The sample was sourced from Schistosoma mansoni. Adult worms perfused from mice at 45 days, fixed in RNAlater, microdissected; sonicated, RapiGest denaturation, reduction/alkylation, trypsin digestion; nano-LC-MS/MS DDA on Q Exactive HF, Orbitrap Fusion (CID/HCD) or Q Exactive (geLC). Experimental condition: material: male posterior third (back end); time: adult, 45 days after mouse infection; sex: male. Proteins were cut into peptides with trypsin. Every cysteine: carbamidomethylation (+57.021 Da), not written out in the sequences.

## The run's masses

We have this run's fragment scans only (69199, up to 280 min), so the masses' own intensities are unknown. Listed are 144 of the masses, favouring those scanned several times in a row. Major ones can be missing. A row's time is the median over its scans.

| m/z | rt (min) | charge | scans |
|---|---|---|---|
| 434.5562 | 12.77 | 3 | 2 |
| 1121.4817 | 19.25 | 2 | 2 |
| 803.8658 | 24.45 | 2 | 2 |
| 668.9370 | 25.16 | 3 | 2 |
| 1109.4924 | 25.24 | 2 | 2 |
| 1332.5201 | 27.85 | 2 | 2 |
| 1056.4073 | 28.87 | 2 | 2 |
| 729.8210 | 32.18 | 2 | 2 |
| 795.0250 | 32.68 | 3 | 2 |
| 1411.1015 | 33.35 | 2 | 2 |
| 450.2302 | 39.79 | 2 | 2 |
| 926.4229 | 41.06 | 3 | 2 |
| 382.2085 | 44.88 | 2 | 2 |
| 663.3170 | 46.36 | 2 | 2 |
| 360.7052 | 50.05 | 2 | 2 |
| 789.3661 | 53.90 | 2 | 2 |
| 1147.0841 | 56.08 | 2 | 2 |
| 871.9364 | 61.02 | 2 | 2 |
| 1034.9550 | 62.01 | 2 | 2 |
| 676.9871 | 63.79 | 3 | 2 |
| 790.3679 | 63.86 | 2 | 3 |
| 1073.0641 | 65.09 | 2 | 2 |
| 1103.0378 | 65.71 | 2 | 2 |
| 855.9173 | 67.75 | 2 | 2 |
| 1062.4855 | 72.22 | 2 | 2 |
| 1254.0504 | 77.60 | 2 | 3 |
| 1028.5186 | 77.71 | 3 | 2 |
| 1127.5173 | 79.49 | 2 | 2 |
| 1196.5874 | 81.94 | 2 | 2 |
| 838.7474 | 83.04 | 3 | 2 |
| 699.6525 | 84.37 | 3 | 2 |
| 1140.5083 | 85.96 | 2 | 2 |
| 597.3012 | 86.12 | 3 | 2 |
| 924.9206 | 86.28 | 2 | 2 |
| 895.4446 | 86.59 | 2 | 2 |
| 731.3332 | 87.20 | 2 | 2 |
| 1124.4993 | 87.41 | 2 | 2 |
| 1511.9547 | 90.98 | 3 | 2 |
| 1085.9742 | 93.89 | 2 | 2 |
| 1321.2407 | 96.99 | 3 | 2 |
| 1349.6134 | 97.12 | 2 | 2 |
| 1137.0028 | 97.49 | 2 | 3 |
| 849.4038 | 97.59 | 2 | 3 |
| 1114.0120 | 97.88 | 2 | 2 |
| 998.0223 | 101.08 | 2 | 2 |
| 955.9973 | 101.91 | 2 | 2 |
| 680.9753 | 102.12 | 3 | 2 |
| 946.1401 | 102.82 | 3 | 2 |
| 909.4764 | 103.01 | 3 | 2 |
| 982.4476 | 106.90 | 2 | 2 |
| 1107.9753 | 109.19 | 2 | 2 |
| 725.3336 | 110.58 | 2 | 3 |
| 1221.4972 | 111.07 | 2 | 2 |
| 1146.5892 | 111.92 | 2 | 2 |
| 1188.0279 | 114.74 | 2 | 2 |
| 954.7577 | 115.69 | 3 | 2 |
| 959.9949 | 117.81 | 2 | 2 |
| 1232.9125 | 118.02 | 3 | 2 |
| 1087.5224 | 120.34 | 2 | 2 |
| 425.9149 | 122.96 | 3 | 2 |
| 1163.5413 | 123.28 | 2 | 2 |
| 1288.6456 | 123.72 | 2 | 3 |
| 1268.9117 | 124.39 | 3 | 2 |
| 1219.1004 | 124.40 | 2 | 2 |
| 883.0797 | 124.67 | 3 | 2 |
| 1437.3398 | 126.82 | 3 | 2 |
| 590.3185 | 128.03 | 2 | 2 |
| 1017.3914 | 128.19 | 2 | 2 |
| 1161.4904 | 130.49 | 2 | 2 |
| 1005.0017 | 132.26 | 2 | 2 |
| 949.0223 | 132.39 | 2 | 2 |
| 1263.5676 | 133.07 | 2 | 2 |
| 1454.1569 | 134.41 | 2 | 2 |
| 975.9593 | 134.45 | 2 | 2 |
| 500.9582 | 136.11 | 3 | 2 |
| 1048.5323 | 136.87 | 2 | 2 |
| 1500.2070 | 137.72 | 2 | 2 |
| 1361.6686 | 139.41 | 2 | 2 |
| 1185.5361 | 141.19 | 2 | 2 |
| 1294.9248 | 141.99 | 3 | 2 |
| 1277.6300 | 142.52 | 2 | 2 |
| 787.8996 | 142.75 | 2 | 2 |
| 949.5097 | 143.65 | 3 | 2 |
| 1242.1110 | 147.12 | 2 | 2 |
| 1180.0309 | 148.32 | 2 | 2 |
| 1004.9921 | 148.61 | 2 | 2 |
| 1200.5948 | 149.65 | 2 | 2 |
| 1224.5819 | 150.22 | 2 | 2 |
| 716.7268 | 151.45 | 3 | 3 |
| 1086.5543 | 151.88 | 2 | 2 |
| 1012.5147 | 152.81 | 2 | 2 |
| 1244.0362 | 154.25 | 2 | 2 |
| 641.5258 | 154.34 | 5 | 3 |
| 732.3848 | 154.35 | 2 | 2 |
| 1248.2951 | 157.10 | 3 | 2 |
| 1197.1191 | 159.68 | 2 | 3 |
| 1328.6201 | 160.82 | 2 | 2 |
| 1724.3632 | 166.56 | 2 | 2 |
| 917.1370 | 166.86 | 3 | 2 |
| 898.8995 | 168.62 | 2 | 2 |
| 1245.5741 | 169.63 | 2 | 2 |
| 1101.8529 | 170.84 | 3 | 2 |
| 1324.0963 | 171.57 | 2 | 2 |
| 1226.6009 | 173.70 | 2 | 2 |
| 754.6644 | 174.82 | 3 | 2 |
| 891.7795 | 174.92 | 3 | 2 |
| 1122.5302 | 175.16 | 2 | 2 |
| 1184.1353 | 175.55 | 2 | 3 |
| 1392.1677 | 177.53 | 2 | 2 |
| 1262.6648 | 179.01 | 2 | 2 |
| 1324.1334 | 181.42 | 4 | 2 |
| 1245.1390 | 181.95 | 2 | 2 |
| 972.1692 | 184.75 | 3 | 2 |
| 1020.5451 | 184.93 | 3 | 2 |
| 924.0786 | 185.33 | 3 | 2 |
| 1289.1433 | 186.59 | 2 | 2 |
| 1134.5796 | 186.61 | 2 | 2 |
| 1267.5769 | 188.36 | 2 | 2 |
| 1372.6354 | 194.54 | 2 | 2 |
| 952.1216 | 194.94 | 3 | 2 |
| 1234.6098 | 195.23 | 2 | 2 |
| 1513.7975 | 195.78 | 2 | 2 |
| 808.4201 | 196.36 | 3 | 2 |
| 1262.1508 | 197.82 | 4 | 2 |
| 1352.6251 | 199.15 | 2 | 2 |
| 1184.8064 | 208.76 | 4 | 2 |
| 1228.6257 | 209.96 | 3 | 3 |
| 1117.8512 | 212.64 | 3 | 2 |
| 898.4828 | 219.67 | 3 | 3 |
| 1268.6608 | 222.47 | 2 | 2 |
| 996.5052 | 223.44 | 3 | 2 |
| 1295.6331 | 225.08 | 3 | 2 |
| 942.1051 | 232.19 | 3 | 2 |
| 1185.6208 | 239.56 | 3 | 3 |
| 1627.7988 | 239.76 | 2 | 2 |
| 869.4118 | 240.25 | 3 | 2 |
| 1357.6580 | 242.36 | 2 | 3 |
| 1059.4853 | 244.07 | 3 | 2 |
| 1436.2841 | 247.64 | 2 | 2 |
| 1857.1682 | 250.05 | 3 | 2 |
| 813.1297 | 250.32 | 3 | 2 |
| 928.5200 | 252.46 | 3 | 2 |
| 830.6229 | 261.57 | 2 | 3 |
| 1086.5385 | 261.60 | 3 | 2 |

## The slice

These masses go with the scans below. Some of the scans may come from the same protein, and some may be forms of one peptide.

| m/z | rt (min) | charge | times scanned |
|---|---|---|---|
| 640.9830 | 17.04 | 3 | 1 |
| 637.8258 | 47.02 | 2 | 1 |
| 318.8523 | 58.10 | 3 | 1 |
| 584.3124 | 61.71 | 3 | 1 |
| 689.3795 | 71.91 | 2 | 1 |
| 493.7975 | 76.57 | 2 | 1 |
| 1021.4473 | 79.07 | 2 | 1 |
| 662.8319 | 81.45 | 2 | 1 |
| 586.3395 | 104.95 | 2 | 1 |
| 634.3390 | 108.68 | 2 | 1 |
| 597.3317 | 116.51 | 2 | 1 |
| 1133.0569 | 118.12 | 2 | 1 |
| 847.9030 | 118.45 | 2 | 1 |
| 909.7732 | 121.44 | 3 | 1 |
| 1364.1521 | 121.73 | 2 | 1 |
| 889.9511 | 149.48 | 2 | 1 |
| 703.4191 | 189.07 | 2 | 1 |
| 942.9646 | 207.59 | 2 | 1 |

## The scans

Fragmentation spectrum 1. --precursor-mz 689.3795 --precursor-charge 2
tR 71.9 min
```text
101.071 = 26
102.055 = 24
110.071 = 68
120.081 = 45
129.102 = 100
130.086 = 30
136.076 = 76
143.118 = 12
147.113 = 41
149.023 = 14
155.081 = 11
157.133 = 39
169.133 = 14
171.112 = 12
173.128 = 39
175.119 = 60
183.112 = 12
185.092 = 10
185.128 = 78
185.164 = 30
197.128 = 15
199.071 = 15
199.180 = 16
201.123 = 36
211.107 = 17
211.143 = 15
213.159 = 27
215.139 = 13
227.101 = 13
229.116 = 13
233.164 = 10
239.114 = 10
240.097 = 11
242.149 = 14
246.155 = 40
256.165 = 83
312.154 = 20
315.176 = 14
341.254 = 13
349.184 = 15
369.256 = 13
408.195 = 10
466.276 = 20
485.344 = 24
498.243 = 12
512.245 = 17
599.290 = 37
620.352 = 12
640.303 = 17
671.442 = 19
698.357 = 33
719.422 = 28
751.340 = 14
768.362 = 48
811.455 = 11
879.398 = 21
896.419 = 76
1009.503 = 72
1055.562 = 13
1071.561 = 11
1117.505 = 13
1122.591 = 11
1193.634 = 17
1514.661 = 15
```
Best match: IAALLQQQYSSR [99%]
Fragment matches: 175.119 -> y_1, 349.184 -> y_3, 512.245 -> y_4, 640.303 -> y_5, 768.362 -> y_6, 896.419 -> y_7, 1009.503 -> y_8, 1122.591 -> y_9, 1193.634 -> y_10, 185.128 -> b_2, 256.165 -> b_3, 751.340 -> y_6-NH3, 879.398 -> y_7-NH3, 157.133 -> a_2, 101.071 -> immonium Q, 136.076 -> immonium Y

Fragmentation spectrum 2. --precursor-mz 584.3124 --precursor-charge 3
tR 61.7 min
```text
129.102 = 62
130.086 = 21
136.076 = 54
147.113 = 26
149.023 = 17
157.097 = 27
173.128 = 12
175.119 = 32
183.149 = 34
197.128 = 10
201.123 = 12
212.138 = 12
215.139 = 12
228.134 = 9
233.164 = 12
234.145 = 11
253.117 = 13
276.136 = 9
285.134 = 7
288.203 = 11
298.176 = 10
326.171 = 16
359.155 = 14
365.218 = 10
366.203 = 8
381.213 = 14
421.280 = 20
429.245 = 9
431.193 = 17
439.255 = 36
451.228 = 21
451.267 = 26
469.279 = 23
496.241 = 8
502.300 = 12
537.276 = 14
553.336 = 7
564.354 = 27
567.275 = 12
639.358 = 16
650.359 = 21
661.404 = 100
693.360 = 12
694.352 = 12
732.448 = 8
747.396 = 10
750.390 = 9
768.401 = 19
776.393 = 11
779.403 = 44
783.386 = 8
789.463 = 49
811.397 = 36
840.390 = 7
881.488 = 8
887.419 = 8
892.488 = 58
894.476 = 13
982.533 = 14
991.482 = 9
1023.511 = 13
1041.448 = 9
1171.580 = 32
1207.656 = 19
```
Best match: none found
Several fragments fit a peptide of similar m/z: KDDPFADFSK [z=2] - 147.113 -> y_1, 234.145 -> y_2, 359.155 -> b_3, 381.213 -> y_3, 496.241 -> y_4, 567.275 -> y_5, 811.397 -> y_7, 1041.448 -> y_9

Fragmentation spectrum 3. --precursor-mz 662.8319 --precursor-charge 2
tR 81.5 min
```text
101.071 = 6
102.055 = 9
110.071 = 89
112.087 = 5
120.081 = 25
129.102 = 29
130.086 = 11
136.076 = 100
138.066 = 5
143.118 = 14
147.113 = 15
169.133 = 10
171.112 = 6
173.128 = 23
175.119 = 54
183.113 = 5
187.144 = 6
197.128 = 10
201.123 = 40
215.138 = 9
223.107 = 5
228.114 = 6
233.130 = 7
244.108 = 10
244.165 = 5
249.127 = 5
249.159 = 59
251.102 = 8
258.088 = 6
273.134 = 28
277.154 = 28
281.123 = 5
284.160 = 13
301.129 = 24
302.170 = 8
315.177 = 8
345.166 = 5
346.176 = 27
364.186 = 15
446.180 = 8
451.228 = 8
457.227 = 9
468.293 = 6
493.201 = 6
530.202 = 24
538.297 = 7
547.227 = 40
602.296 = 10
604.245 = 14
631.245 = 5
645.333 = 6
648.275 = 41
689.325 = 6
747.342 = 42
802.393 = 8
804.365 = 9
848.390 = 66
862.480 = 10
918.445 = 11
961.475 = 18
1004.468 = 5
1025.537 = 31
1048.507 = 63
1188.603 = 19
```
Best match: LYSLTVTPCDR [99%]
Fragment matches: 175.119 -> y_1, 547.227 -> y_4, 648.275 -> y_5, 747.342 -> y_6, 848.390 -> y_7, 961.475 -> y_8, 1048.507 -> y_9, 277.154 -> b_2, 364.186 -> b_3, 530.202 -> y_4-NH3, 631.245 -> y_5-NH3, 346.176 -> b_3-H2O, 249.159 -> a_2, 173.128 -> int SL-CO, 183.113 -> int SL-H2O, 187.144 -> int LT-CO, 197.128 -> int LT-H2O, 201.123 -> int SL, 215.138 -> int LT, 223.107 -> int YS-CO, 251.102 -> int YS, 258.088 -> int PC, 284.160 -> int SLT-H2O, 302.170 -> int SLT, 112.087 -> immonium R-NH3, 136.076 -> immonium Y

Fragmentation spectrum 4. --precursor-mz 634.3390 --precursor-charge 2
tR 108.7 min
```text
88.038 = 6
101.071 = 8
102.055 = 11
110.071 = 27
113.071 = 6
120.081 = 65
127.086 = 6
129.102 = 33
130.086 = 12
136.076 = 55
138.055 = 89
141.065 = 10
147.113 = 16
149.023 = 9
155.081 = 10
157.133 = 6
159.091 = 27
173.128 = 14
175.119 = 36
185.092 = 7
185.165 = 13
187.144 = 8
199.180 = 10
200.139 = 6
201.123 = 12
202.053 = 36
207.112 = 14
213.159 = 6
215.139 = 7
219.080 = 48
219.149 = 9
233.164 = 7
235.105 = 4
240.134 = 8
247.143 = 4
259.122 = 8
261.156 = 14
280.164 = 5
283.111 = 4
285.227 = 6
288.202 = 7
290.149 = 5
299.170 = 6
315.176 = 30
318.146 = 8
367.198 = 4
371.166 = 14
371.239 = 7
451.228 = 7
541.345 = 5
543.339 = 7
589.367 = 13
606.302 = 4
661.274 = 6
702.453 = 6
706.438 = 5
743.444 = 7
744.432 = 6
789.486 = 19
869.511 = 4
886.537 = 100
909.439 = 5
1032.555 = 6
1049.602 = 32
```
Best match: AM(+15.99)YPSISLTIR [99%]
Fragment matches: 175.119 -> y_1, 288.202 -> y_2, 589.367 -> y_5, 702.453 -> y_6, 789.486 -> y_7, 886.537 -> y_8, 1049.602 -> y_9, 219.080 -> b_2, 371.239 -> y_3-H2O, 869.511 -> y_8-NH3, 155.081 -> b_2-CH4SO, 318.146 -> b_3-CH4SO, 136.076 -> immonium Y

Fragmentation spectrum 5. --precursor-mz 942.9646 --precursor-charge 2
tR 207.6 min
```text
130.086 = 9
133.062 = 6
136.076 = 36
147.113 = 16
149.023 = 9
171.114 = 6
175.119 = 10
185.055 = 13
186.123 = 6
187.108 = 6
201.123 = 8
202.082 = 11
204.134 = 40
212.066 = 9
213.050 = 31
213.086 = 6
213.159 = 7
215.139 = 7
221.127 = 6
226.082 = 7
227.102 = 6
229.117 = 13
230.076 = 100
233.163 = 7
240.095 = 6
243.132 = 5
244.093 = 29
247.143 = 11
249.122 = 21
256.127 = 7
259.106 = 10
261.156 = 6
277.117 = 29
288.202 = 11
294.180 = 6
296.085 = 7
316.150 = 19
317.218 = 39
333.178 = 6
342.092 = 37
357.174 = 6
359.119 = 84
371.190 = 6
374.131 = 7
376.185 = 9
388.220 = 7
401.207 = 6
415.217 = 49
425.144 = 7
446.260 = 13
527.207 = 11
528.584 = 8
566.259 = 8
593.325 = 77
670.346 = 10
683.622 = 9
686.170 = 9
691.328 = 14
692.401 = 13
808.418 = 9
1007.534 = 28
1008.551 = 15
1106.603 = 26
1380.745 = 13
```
Best match: DNEFSSVVSDLVFELGK [99%]
Fragment matches: 147.113 -> y_1, 204.134 -> y_2, 317.218 -> y_3, 446.260 -> y_4, 593.325 -> y_5, 692.401 -> y_6, 1007.534 -> y_9, 1106.603 -> y_10, 230.076 -> b_2, 359.119 -> b_3, 130.086 -> y_1-NH3, 186.123 -> y_2-H2O, 187.108 -> y_2-NH3, 212.066 -> b_2-H2O, 213.050 -> b_2-NH3, 342.092 -> b_3-NH3, 202.082 -> a_2, 171.114 -> int LG, 201.123 -> int DL-CO, 213.159 -> int LV, 215.139 -> int EL-CO, 226.082 -> int NE-H2O, 229.117 -> int DL, 243.132 -> int EL, 244.093 -> int NE, 247.143 -> int VF, 249.122 -> int EF-CO, 259.106 -> int EF-H2O, 277.117 -> int EF, 316.150 -> int SDL, 376.185 -> int VFE, 415.217 -> int VSDL

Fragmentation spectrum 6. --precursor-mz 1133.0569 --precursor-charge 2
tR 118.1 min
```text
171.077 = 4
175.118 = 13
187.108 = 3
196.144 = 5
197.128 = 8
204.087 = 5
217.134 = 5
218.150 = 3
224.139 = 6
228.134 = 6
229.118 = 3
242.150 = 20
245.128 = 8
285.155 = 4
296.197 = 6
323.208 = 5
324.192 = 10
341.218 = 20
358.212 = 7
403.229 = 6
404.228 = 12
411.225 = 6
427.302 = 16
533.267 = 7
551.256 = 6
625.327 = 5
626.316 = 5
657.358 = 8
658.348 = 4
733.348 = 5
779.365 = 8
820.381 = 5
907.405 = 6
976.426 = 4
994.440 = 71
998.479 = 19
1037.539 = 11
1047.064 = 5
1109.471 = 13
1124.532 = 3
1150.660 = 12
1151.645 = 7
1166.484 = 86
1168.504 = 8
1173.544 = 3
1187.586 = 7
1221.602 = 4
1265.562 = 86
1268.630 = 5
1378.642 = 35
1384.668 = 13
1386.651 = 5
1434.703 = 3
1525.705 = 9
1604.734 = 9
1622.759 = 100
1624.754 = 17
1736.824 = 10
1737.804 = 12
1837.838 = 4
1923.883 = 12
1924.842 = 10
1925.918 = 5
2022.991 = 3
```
Best match: QLVSTNPFIVGDSSSAEETAGR [99%]
Fragment matches: 175.118 -> y_1, 404.228 -> y_4, 533.267 -> y_5, 733.348 -> y_7, 820.381 -> y_8, 907.405 -> y_9, 994.440 -> y_10, 1109.471 -> y_11, 1166.484 -> y_12, 1265.562 -> y_13, 1378.642 -> y_14, 1525.705 -> y_15, 1622.759 -> y_16, 1736.824 -> y_17, 1837.838 -> y_18, 242.150 -> b_2, 341.218 -> b_3, 976.426 -> y_10-H2O, 1604.734 -> y_16-H2O, 224.139 -> b_2-H2O, 323.208 -> b_3-H2O, 324.192 -> b_3-NH3, 411.225 -> b_4-NH3, 625.327 -> b_6-H2O, 626.316 -> b_6-NH3, 1124.532 -> p-NH3++, 187.108 -> int VS, 217.134 -> int PF-CO, 245.128 -> int PF, 358.212 -> int PFI

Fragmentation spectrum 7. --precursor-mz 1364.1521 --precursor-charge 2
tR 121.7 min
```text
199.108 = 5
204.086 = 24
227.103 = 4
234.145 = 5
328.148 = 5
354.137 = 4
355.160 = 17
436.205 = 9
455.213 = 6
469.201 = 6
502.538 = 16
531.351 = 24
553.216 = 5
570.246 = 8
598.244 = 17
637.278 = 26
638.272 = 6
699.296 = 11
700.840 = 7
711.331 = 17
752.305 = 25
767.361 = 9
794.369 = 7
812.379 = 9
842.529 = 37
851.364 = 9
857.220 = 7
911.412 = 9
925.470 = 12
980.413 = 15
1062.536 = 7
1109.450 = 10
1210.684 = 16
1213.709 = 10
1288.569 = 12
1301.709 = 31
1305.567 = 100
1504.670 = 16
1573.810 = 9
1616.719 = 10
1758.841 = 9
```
Best match: TPEQNELLGLQAQPVEEVDNSSDSK [99%]
Fragment matches: 234.145 -> y_2, 436.205 -> y_4, 637.278 -> y_6, 752.305 -> y_7, 851.364 -> y_8, 980.413 -> y_9, 1109.450 -> y_10, 1305.567 -> y_12, 1504.670 -> y_14, 199.108 -> b_2, 328.148 -> b_3, 570.246 -> b_5, 699.296 -> b_6, 812.379 -> b_7, 925.470 -> b_8, 1288.569 -> y_12-NH3, 553.216 -> b_5-NH3, 794.369 -> b_7-H2O, 227.103 -> int PE, 355.160 -> int PEQ, 455.213 -> int PVEE, 469.201 -> int PEQN, 598.244 -> int PEQNE, 711.331 -> int PEQNEL

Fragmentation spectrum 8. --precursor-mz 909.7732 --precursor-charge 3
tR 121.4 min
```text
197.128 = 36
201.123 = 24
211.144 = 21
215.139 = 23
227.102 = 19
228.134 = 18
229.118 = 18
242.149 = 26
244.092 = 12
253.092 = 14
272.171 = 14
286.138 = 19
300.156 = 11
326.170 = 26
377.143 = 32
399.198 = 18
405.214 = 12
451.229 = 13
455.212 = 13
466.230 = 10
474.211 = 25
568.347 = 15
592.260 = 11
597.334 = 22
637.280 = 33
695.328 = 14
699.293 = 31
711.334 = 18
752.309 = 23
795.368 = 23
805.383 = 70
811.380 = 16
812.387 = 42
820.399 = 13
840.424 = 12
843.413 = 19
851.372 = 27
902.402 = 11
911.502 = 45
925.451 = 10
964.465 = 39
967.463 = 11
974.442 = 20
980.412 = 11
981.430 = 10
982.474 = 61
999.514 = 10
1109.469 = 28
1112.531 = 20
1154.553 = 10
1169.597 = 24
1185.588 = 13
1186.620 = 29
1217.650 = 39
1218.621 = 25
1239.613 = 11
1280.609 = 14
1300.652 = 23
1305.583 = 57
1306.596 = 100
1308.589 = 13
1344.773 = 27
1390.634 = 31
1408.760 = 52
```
Same neutral mass as scan 7, in a different charge state and at about the same time. Recurring here: scan 7's b_7, b_8, y_6, y_7, y_8, y_9, y_10 and y_12.
Best match: TPEQNELLGLQAQPVEEVDNSSDSK [90%]
Fragment matches: 637.280 -> y_6, 752.309 -> y_7, 851.372 -> y_8, 980.412 -> y_9, 1109.469 -> y_10, 1305.583 -> y_12, 699.293 -> b_6, 812.387 -> b_7, 925.451 -> b_8, 982.474 -> b_9, 795.368 -> b_7-NH3, 964.465 -> b_9-H2O, 300.156 -> a_3, 326.170 -> int PVE, 455.212 -> int PVEE, 711.334 -> int PEQNEL

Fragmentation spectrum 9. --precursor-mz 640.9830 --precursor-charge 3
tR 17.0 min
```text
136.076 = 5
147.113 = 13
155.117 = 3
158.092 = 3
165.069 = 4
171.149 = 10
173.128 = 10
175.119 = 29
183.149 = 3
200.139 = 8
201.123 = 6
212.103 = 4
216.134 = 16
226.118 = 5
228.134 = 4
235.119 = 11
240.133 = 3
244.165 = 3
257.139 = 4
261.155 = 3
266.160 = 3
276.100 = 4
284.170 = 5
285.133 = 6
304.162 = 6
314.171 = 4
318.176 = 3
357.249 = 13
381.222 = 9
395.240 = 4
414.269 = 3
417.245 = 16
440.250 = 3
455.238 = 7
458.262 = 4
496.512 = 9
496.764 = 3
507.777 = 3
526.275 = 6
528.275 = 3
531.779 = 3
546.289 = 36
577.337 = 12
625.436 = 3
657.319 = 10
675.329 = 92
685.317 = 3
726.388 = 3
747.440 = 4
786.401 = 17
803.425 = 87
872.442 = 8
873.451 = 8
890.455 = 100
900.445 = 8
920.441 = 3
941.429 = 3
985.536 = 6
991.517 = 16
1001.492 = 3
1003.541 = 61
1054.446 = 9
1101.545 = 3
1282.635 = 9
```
Best match: M(+15.99)QIGHHTVTSSSIAHGNK [90%]
Fragment matches: 147.113 -> y_1, 261.155 -> y_2, 318.176 -> y_3, 455.238 -> y_4, 526.275 -> y_5, 726.388 -> y_7, 900.445 -> y_9, 1001.492 -> y_10, 276.100 -> b_2, 920.441 -> b_8, 212.103 -> b_2-CH4SO

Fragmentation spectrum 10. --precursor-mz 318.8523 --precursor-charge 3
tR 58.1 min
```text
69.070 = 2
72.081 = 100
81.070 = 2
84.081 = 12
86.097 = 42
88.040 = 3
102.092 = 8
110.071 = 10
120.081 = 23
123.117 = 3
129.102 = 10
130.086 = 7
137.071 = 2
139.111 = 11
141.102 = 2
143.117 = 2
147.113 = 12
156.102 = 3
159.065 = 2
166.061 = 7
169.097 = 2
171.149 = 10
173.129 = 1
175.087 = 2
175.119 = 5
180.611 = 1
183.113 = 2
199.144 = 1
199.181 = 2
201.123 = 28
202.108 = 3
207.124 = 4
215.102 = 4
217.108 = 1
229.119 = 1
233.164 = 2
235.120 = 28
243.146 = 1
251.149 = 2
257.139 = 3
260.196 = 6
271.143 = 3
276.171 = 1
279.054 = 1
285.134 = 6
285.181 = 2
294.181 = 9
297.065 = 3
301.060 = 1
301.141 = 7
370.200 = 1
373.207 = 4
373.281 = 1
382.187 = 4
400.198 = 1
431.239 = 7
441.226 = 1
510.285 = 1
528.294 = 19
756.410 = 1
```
Best match: VVDIPHFK [99%]
Fragment matches: 147.113 -> y_1, 294.181 -> y_2, 431.239 -> y_3, 528.294 -> y_4, 756.410 -> y_6, 199.144 -> b_2, 129.102 -> y_1-H2O, 130.086 -> y_1-NH3, 276.171 -> y_2-H2O, 510.285 -> y_4-H2O, 171.149 -> a_2, 201.123 -> int DI-CO, 207.124 -> int PH-CO, 215.102 -> int VD, 229.119 -> int DI, 235.120 -> int PH, 257.139 -> int HF-CO, 285.134 -> int HF, 382.187 -> int PHF, 72.081 -> immonium V, 84.081 -> immonium K-NH3, 86.097 -> immonium L/I, 88.040 -> immonium D, 110.071 -> immonium H, 120.081 -> immonium F

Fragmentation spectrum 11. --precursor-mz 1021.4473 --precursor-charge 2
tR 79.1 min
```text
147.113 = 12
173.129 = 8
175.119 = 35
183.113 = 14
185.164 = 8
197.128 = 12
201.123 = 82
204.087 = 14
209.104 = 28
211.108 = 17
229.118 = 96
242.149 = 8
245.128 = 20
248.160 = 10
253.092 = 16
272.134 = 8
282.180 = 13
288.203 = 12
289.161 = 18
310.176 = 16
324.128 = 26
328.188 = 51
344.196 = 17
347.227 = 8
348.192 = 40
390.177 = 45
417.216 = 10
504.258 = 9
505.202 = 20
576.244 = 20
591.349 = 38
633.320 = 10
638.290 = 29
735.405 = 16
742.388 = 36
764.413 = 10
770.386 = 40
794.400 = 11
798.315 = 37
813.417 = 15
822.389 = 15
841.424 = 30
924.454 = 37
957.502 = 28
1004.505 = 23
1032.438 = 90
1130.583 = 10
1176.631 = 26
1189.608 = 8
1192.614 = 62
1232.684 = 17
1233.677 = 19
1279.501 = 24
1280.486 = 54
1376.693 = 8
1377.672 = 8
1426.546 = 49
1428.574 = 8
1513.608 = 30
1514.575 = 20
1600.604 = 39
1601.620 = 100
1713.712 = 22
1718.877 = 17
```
Best match: EVVISSFSCPHCGYENR picked at isotope +1 [99%]
Fragment matches: 175.119 -> y_1, 289.161 -> y_2, 638.290 -> y_5, 798.315 -> y_6, 1032.438 -> y_8, 1279.501 -> y_10, 1426.546 -> y_11, 1513.608 -> y_12, 1600.604 -> y_13, 1713.712 -> y_14, 229.118 -> b_2, 328.188 -> b_3, 272.134 -> y_2-NH3, 211.108 -> b_2-H2O, 310.176 -> b_3-H2O, 201.123 -> a_2, 1601.620 -> y_13 isotope

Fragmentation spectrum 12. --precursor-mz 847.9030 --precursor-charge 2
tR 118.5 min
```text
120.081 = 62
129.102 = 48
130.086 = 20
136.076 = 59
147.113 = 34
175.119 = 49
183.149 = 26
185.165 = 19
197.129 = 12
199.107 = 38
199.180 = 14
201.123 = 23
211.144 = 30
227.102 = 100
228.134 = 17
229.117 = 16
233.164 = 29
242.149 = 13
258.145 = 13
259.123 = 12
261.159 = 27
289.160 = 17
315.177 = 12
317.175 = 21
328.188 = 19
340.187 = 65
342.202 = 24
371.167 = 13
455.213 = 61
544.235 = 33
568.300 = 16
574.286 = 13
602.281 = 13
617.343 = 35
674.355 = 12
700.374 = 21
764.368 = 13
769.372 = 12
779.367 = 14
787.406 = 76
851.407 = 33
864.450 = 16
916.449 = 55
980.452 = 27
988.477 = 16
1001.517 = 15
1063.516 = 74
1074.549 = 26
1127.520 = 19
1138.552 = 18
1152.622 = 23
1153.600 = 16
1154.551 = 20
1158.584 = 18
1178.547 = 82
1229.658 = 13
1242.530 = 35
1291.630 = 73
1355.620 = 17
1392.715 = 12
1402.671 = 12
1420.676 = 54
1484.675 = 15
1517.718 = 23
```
Best match: IPELDFESM(+15.99)GGTLGGR [99%]
Fragment matches: 175.119 -> y_1, 289.160 -> y_3, 617.343 -> y_7, 764.368 -> y_8, 851.407 -> y_9, 980.452 -> y_10, 1127.520 -> y_11, 1242.530 -> y_12, 1355.620 -> y_13, 1484.675 -> y_14, 211.144 -> b_2, 340.187 -> b_3, 568.300 -> b_5, 700.374 -> y_8-CH4SO, 787.406 -> y_9-CH4SO, 916.449 -> y_10-CH4SO, 1063.516 -> y_11-CH4SO, 1178.547 -> y_12-CH4SO, 1291.630 -> y_13-CH4SO, 1420.676 -> y_14-CH4SO, 1517.718 -> y_15-CH4SO, 183.149 -> a_2, 228.134 -> int LGG, 455.213 -> int PELD, 602.281 -> int PELDF, 120.081 -> immonium F

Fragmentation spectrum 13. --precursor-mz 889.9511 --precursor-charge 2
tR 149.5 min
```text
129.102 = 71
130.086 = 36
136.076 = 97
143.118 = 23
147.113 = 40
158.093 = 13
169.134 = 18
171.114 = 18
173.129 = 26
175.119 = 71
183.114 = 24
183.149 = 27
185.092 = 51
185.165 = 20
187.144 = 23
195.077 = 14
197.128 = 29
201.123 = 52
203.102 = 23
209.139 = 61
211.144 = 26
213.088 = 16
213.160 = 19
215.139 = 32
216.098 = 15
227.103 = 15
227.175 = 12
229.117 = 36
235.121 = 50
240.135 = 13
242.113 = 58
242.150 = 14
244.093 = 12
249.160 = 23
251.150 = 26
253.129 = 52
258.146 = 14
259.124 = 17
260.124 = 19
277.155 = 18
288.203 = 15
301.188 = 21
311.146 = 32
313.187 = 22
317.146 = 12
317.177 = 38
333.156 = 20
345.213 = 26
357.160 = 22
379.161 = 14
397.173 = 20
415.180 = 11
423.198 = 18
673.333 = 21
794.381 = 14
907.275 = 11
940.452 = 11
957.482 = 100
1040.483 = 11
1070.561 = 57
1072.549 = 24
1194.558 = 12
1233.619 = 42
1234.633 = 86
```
Best match: ETTTLYIGNLSFYTR [90%]
Fragment matches: 175.119 -> y_1, 673.333 -> y_5, 957.482 -> y_8, 1070.561 -> y_9, 1233.619 -> y_10, 158.093 -> y_1-NH3, 940.452 -> y_8-NH3, 213.088 -> b_2-H2O, 415.180 -> b_4-H2O, 203.102 -> a_2, 136.076 -> immonium Y

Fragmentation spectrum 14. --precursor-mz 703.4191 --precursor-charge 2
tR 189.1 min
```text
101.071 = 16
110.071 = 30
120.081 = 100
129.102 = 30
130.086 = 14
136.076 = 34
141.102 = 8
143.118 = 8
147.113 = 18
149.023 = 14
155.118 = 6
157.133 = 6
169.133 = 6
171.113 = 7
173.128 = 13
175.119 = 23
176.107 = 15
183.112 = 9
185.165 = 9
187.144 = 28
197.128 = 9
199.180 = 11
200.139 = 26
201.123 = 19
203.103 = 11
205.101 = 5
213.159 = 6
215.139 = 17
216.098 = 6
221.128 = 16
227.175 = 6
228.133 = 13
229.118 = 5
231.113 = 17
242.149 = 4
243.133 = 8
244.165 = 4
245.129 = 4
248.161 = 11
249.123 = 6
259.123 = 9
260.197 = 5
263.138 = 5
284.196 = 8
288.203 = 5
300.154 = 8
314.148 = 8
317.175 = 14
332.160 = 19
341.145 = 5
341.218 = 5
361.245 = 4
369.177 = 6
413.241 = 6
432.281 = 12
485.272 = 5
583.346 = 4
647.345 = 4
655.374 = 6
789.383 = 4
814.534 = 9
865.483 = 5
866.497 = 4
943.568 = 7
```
Best match: FTTIEGLLVAITK [99%]
Fragment matches: 147.113 -> y_1, 248.161 -> y_2, 361.245 -> y_3, 432.281 -> y_4, 814.534 -> y_8, 249.123 -> b_2, 129.102 -> y_1-H2O, 130.086 -> y_1-NH3, 231.113 -> b_2-H2O, 332.160 -> b_3-H2O, 221.128 -> a_2, 284.196 -> int GLL, 300.154 -> int IEG, 413.241 -> int IEGL, 120.081 -> immonium F

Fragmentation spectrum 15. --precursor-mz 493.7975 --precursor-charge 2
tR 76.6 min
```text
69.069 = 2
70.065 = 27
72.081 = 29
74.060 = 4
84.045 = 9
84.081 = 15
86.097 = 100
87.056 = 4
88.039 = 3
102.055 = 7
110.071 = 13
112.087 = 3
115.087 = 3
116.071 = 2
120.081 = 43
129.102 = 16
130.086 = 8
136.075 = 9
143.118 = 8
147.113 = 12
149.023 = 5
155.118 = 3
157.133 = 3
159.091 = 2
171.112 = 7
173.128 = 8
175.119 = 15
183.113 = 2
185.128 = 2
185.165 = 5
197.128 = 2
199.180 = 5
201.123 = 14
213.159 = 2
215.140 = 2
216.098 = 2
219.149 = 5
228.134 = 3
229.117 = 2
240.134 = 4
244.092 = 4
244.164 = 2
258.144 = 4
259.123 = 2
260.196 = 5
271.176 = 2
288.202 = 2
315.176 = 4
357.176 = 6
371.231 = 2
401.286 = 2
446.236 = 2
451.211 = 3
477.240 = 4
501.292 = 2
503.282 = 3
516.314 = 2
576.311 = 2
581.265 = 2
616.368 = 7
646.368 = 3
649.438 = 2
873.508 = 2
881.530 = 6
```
Best match: LGSIINEIK [99%]
Fragment matches: 147.113 -> y_1, 260.196 -> y_2, 503.282 -> y_4, 616.368 -> y_5, 873.508 -> y_8, 171.112 -> b_2, 258.144 -> b_3, 371.231 -> b_4, 129.102 -> y_1-H2O, 130.086 -> y_1-NH3, 240.134 -> b_3-H2O, 143.118 -> a_2, 357.176 -> int INE, 84.045 -> immonium E-H2O, 84.081 -> immonium K-NH3, 86.097 -> immonium L/I, 87.056 -> immonium N, 102.055 -> immonium E

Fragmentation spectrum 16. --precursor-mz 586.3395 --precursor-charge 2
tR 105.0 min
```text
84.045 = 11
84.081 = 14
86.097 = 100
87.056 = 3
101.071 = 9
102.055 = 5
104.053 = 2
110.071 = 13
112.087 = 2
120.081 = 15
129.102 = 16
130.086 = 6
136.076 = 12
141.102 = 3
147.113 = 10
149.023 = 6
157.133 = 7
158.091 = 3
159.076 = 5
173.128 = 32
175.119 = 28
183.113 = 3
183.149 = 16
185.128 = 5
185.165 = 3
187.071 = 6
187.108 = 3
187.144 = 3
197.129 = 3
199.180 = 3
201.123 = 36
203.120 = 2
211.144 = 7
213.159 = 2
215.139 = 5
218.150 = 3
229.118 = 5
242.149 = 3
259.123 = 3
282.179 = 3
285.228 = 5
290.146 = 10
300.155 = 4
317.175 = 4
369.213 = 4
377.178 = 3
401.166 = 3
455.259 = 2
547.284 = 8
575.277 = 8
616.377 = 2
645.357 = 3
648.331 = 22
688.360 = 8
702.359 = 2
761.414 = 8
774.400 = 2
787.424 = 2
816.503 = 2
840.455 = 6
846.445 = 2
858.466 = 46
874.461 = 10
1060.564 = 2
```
Best match: SIIPLTGISDR [99%]
Fragment matches: 175.119 -> y_1, 290.146 -> y_2, 377.178 -> y_3, 547.284 -> y_5, 648.331 -> y_6, 761.414 -> y_7, 858.466 -> y_8, 201.123 -> b_2, 158.091 -> y_1-NH3, 840.455 -> y_8-H2O, 183.113 -> b_2-H2O, 173.128 -> a_2, 159.076 -> int TG, 183.149 -> int IP-CO, 187.144 -> int LT-CO, 197.129 -> int LT-H2O, 211.144 -> int IP, 215.139 -> int LT, 369.213 -> int PLTG, 86.097 -> immonium L/I, 112.087 -> immonium R-NH3

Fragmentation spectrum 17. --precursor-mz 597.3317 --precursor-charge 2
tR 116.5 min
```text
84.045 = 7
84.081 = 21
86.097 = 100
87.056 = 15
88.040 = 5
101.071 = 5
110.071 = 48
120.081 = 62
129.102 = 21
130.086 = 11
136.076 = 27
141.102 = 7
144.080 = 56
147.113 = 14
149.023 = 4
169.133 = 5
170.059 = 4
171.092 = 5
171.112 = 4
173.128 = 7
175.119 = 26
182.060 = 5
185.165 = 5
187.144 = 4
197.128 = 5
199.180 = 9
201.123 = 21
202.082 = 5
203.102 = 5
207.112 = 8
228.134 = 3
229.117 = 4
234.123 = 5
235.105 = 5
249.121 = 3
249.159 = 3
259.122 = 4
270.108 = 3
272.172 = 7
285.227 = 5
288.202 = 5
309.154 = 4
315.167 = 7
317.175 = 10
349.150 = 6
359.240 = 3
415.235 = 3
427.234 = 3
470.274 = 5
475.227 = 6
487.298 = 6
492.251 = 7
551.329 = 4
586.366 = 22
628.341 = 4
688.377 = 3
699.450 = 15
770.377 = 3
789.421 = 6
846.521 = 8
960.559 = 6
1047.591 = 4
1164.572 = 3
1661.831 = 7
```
Best match: SRDDLLSFLK [55%]
Fragment matches: 147.113 -> y_1, 129.102 -> y_1-H2O, 130.086 -> y_1-NH3, 770.377 -> b_7-NH3, 84.081 -> immonium K-NH3, 86.097 -> immonium L/I, 88.040 -> immonium D, 120.081 -> immonium F

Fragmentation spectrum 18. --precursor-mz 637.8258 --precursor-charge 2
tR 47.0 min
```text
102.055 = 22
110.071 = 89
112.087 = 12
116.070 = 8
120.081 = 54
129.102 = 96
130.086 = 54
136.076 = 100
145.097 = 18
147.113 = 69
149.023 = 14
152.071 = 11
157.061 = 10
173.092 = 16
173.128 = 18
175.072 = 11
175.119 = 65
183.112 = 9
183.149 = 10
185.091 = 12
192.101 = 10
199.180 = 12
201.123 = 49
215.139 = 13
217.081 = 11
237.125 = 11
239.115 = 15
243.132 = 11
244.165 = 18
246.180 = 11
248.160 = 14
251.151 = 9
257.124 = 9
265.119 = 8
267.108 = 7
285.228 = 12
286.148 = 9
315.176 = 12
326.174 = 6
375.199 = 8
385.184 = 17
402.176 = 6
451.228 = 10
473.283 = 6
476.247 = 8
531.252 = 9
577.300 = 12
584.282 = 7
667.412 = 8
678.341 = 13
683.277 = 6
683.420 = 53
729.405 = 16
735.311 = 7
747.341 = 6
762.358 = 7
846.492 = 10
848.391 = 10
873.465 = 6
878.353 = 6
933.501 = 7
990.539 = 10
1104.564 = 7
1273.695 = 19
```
Best match: YTHTYSLYVK [90%]
Fragment matches: 147.113 -> y_1, 246.180 -> y_2, 873.465 -> y_7, 265.119 -> b_2, 402.176 -> b_3, 129.102 -> y_1-H2O, 130.086 -> y_1-NH3, 735.311 -> b_6-H2O, 848.391 -> b_7-H2O, 237.125 -> a_2, 110.071 -> immonium H, 136.076 -> immonium Y

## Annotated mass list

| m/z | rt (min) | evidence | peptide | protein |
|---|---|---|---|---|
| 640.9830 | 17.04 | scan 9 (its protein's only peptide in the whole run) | M(+15.99)QIGHHTVTSSSIAHGNK | Ornithine transporter 2 (Solute carrier family 25 member 2) (G4LYG3) (rests on one peptide) |
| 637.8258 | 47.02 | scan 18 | YTHTYSLYVK | ML domain-containing protein (A0A3Q0KU93) |
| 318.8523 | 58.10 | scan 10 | VVDIPHFK | Putative zinc finger protein (A0A3Q0KMC4) |
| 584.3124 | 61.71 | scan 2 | unknown | - |
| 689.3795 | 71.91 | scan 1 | IAALLQQQYSSR | Protein FAM98B (A0A5K4FBT7) |
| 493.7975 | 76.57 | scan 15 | LGSIINEIK | Putative zinc finger protein (A0A3Q0KMC4) |
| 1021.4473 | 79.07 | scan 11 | EVVISSFSCPHCGYENR picked at isotope +1 | Putative zinc finger protein (A0A3Q0KMC4) |
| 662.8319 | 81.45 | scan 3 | LYSLTVTPCDR | ML domain-containing protein (A0A3Q0KU93) |
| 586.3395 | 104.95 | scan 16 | SIIPLTGISDR | Protein FAM98B (A0A5K4FBT7) |
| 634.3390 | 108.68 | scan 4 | AM(+15.99)YPSISLTIR | ML domain-containing protein (A0A3Q0KU93) |
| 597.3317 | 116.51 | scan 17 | SRDDLLSFLK (uncertain) | Protein FAM98B (A0A5K4FBT7), if the peptide is right |
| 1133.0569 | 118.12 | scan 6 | QLVSTNPFIVGDSSSAEETAGR | Putative zinc finger protein (A0A3Q0KMC4) |
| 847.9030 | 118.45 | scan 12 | IPELDFESM(+15.99)GGTLGGR | Putative zinc finger protein (A0A3Q0KMC4) |
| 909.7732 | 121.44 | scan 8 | TPEQNELLGLQAQPVEEVDNSSDSK | Putative zinc finger protein (A0A3Q0KMC4) |
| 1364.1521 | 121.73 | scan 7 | TPEQNELLGLQAQPVEEVDNSSDSK | Putative zinc finger protein (A0A3Q0KMC4) |
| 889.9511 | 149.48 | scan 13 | ETTTLYIGNLSFYTR | Nuclear cap-binding protein subunit 2 (A0A3Q0KS65) |
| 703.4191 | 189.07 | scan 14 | FTTIEGLLVAITK | Putative zinc finger protein (A0A3Q0KMC4) |
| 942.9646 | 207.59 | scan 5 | DNEFSSVVSDLVFELGK | Protein FAM98B (A0A5K4FBT7) |

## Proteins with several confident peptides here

- Scans 1, 5 and 16: 3 peptides of Protein FAM98B (A0A5K4FBT7). These scans cover residues 29-45, 190-200 and 208-219 of its 500 residues. Scan 17 may belong here too.
- Scans 3, 4 and 18: 3 peptides of ML domain-containing protein (A0A3Q0KU93). These scans cover residues 30-40 and 105-125 of its 146 residues.
- Scans 6, 7, 8, 10, 11, 12, 14 and 15: 7 peptides of Putative zinc finger protein (A0A3Q0KMC4). These scans cover residues 42-58, 193-217, 255-262 and 318-377 of its 442 residues.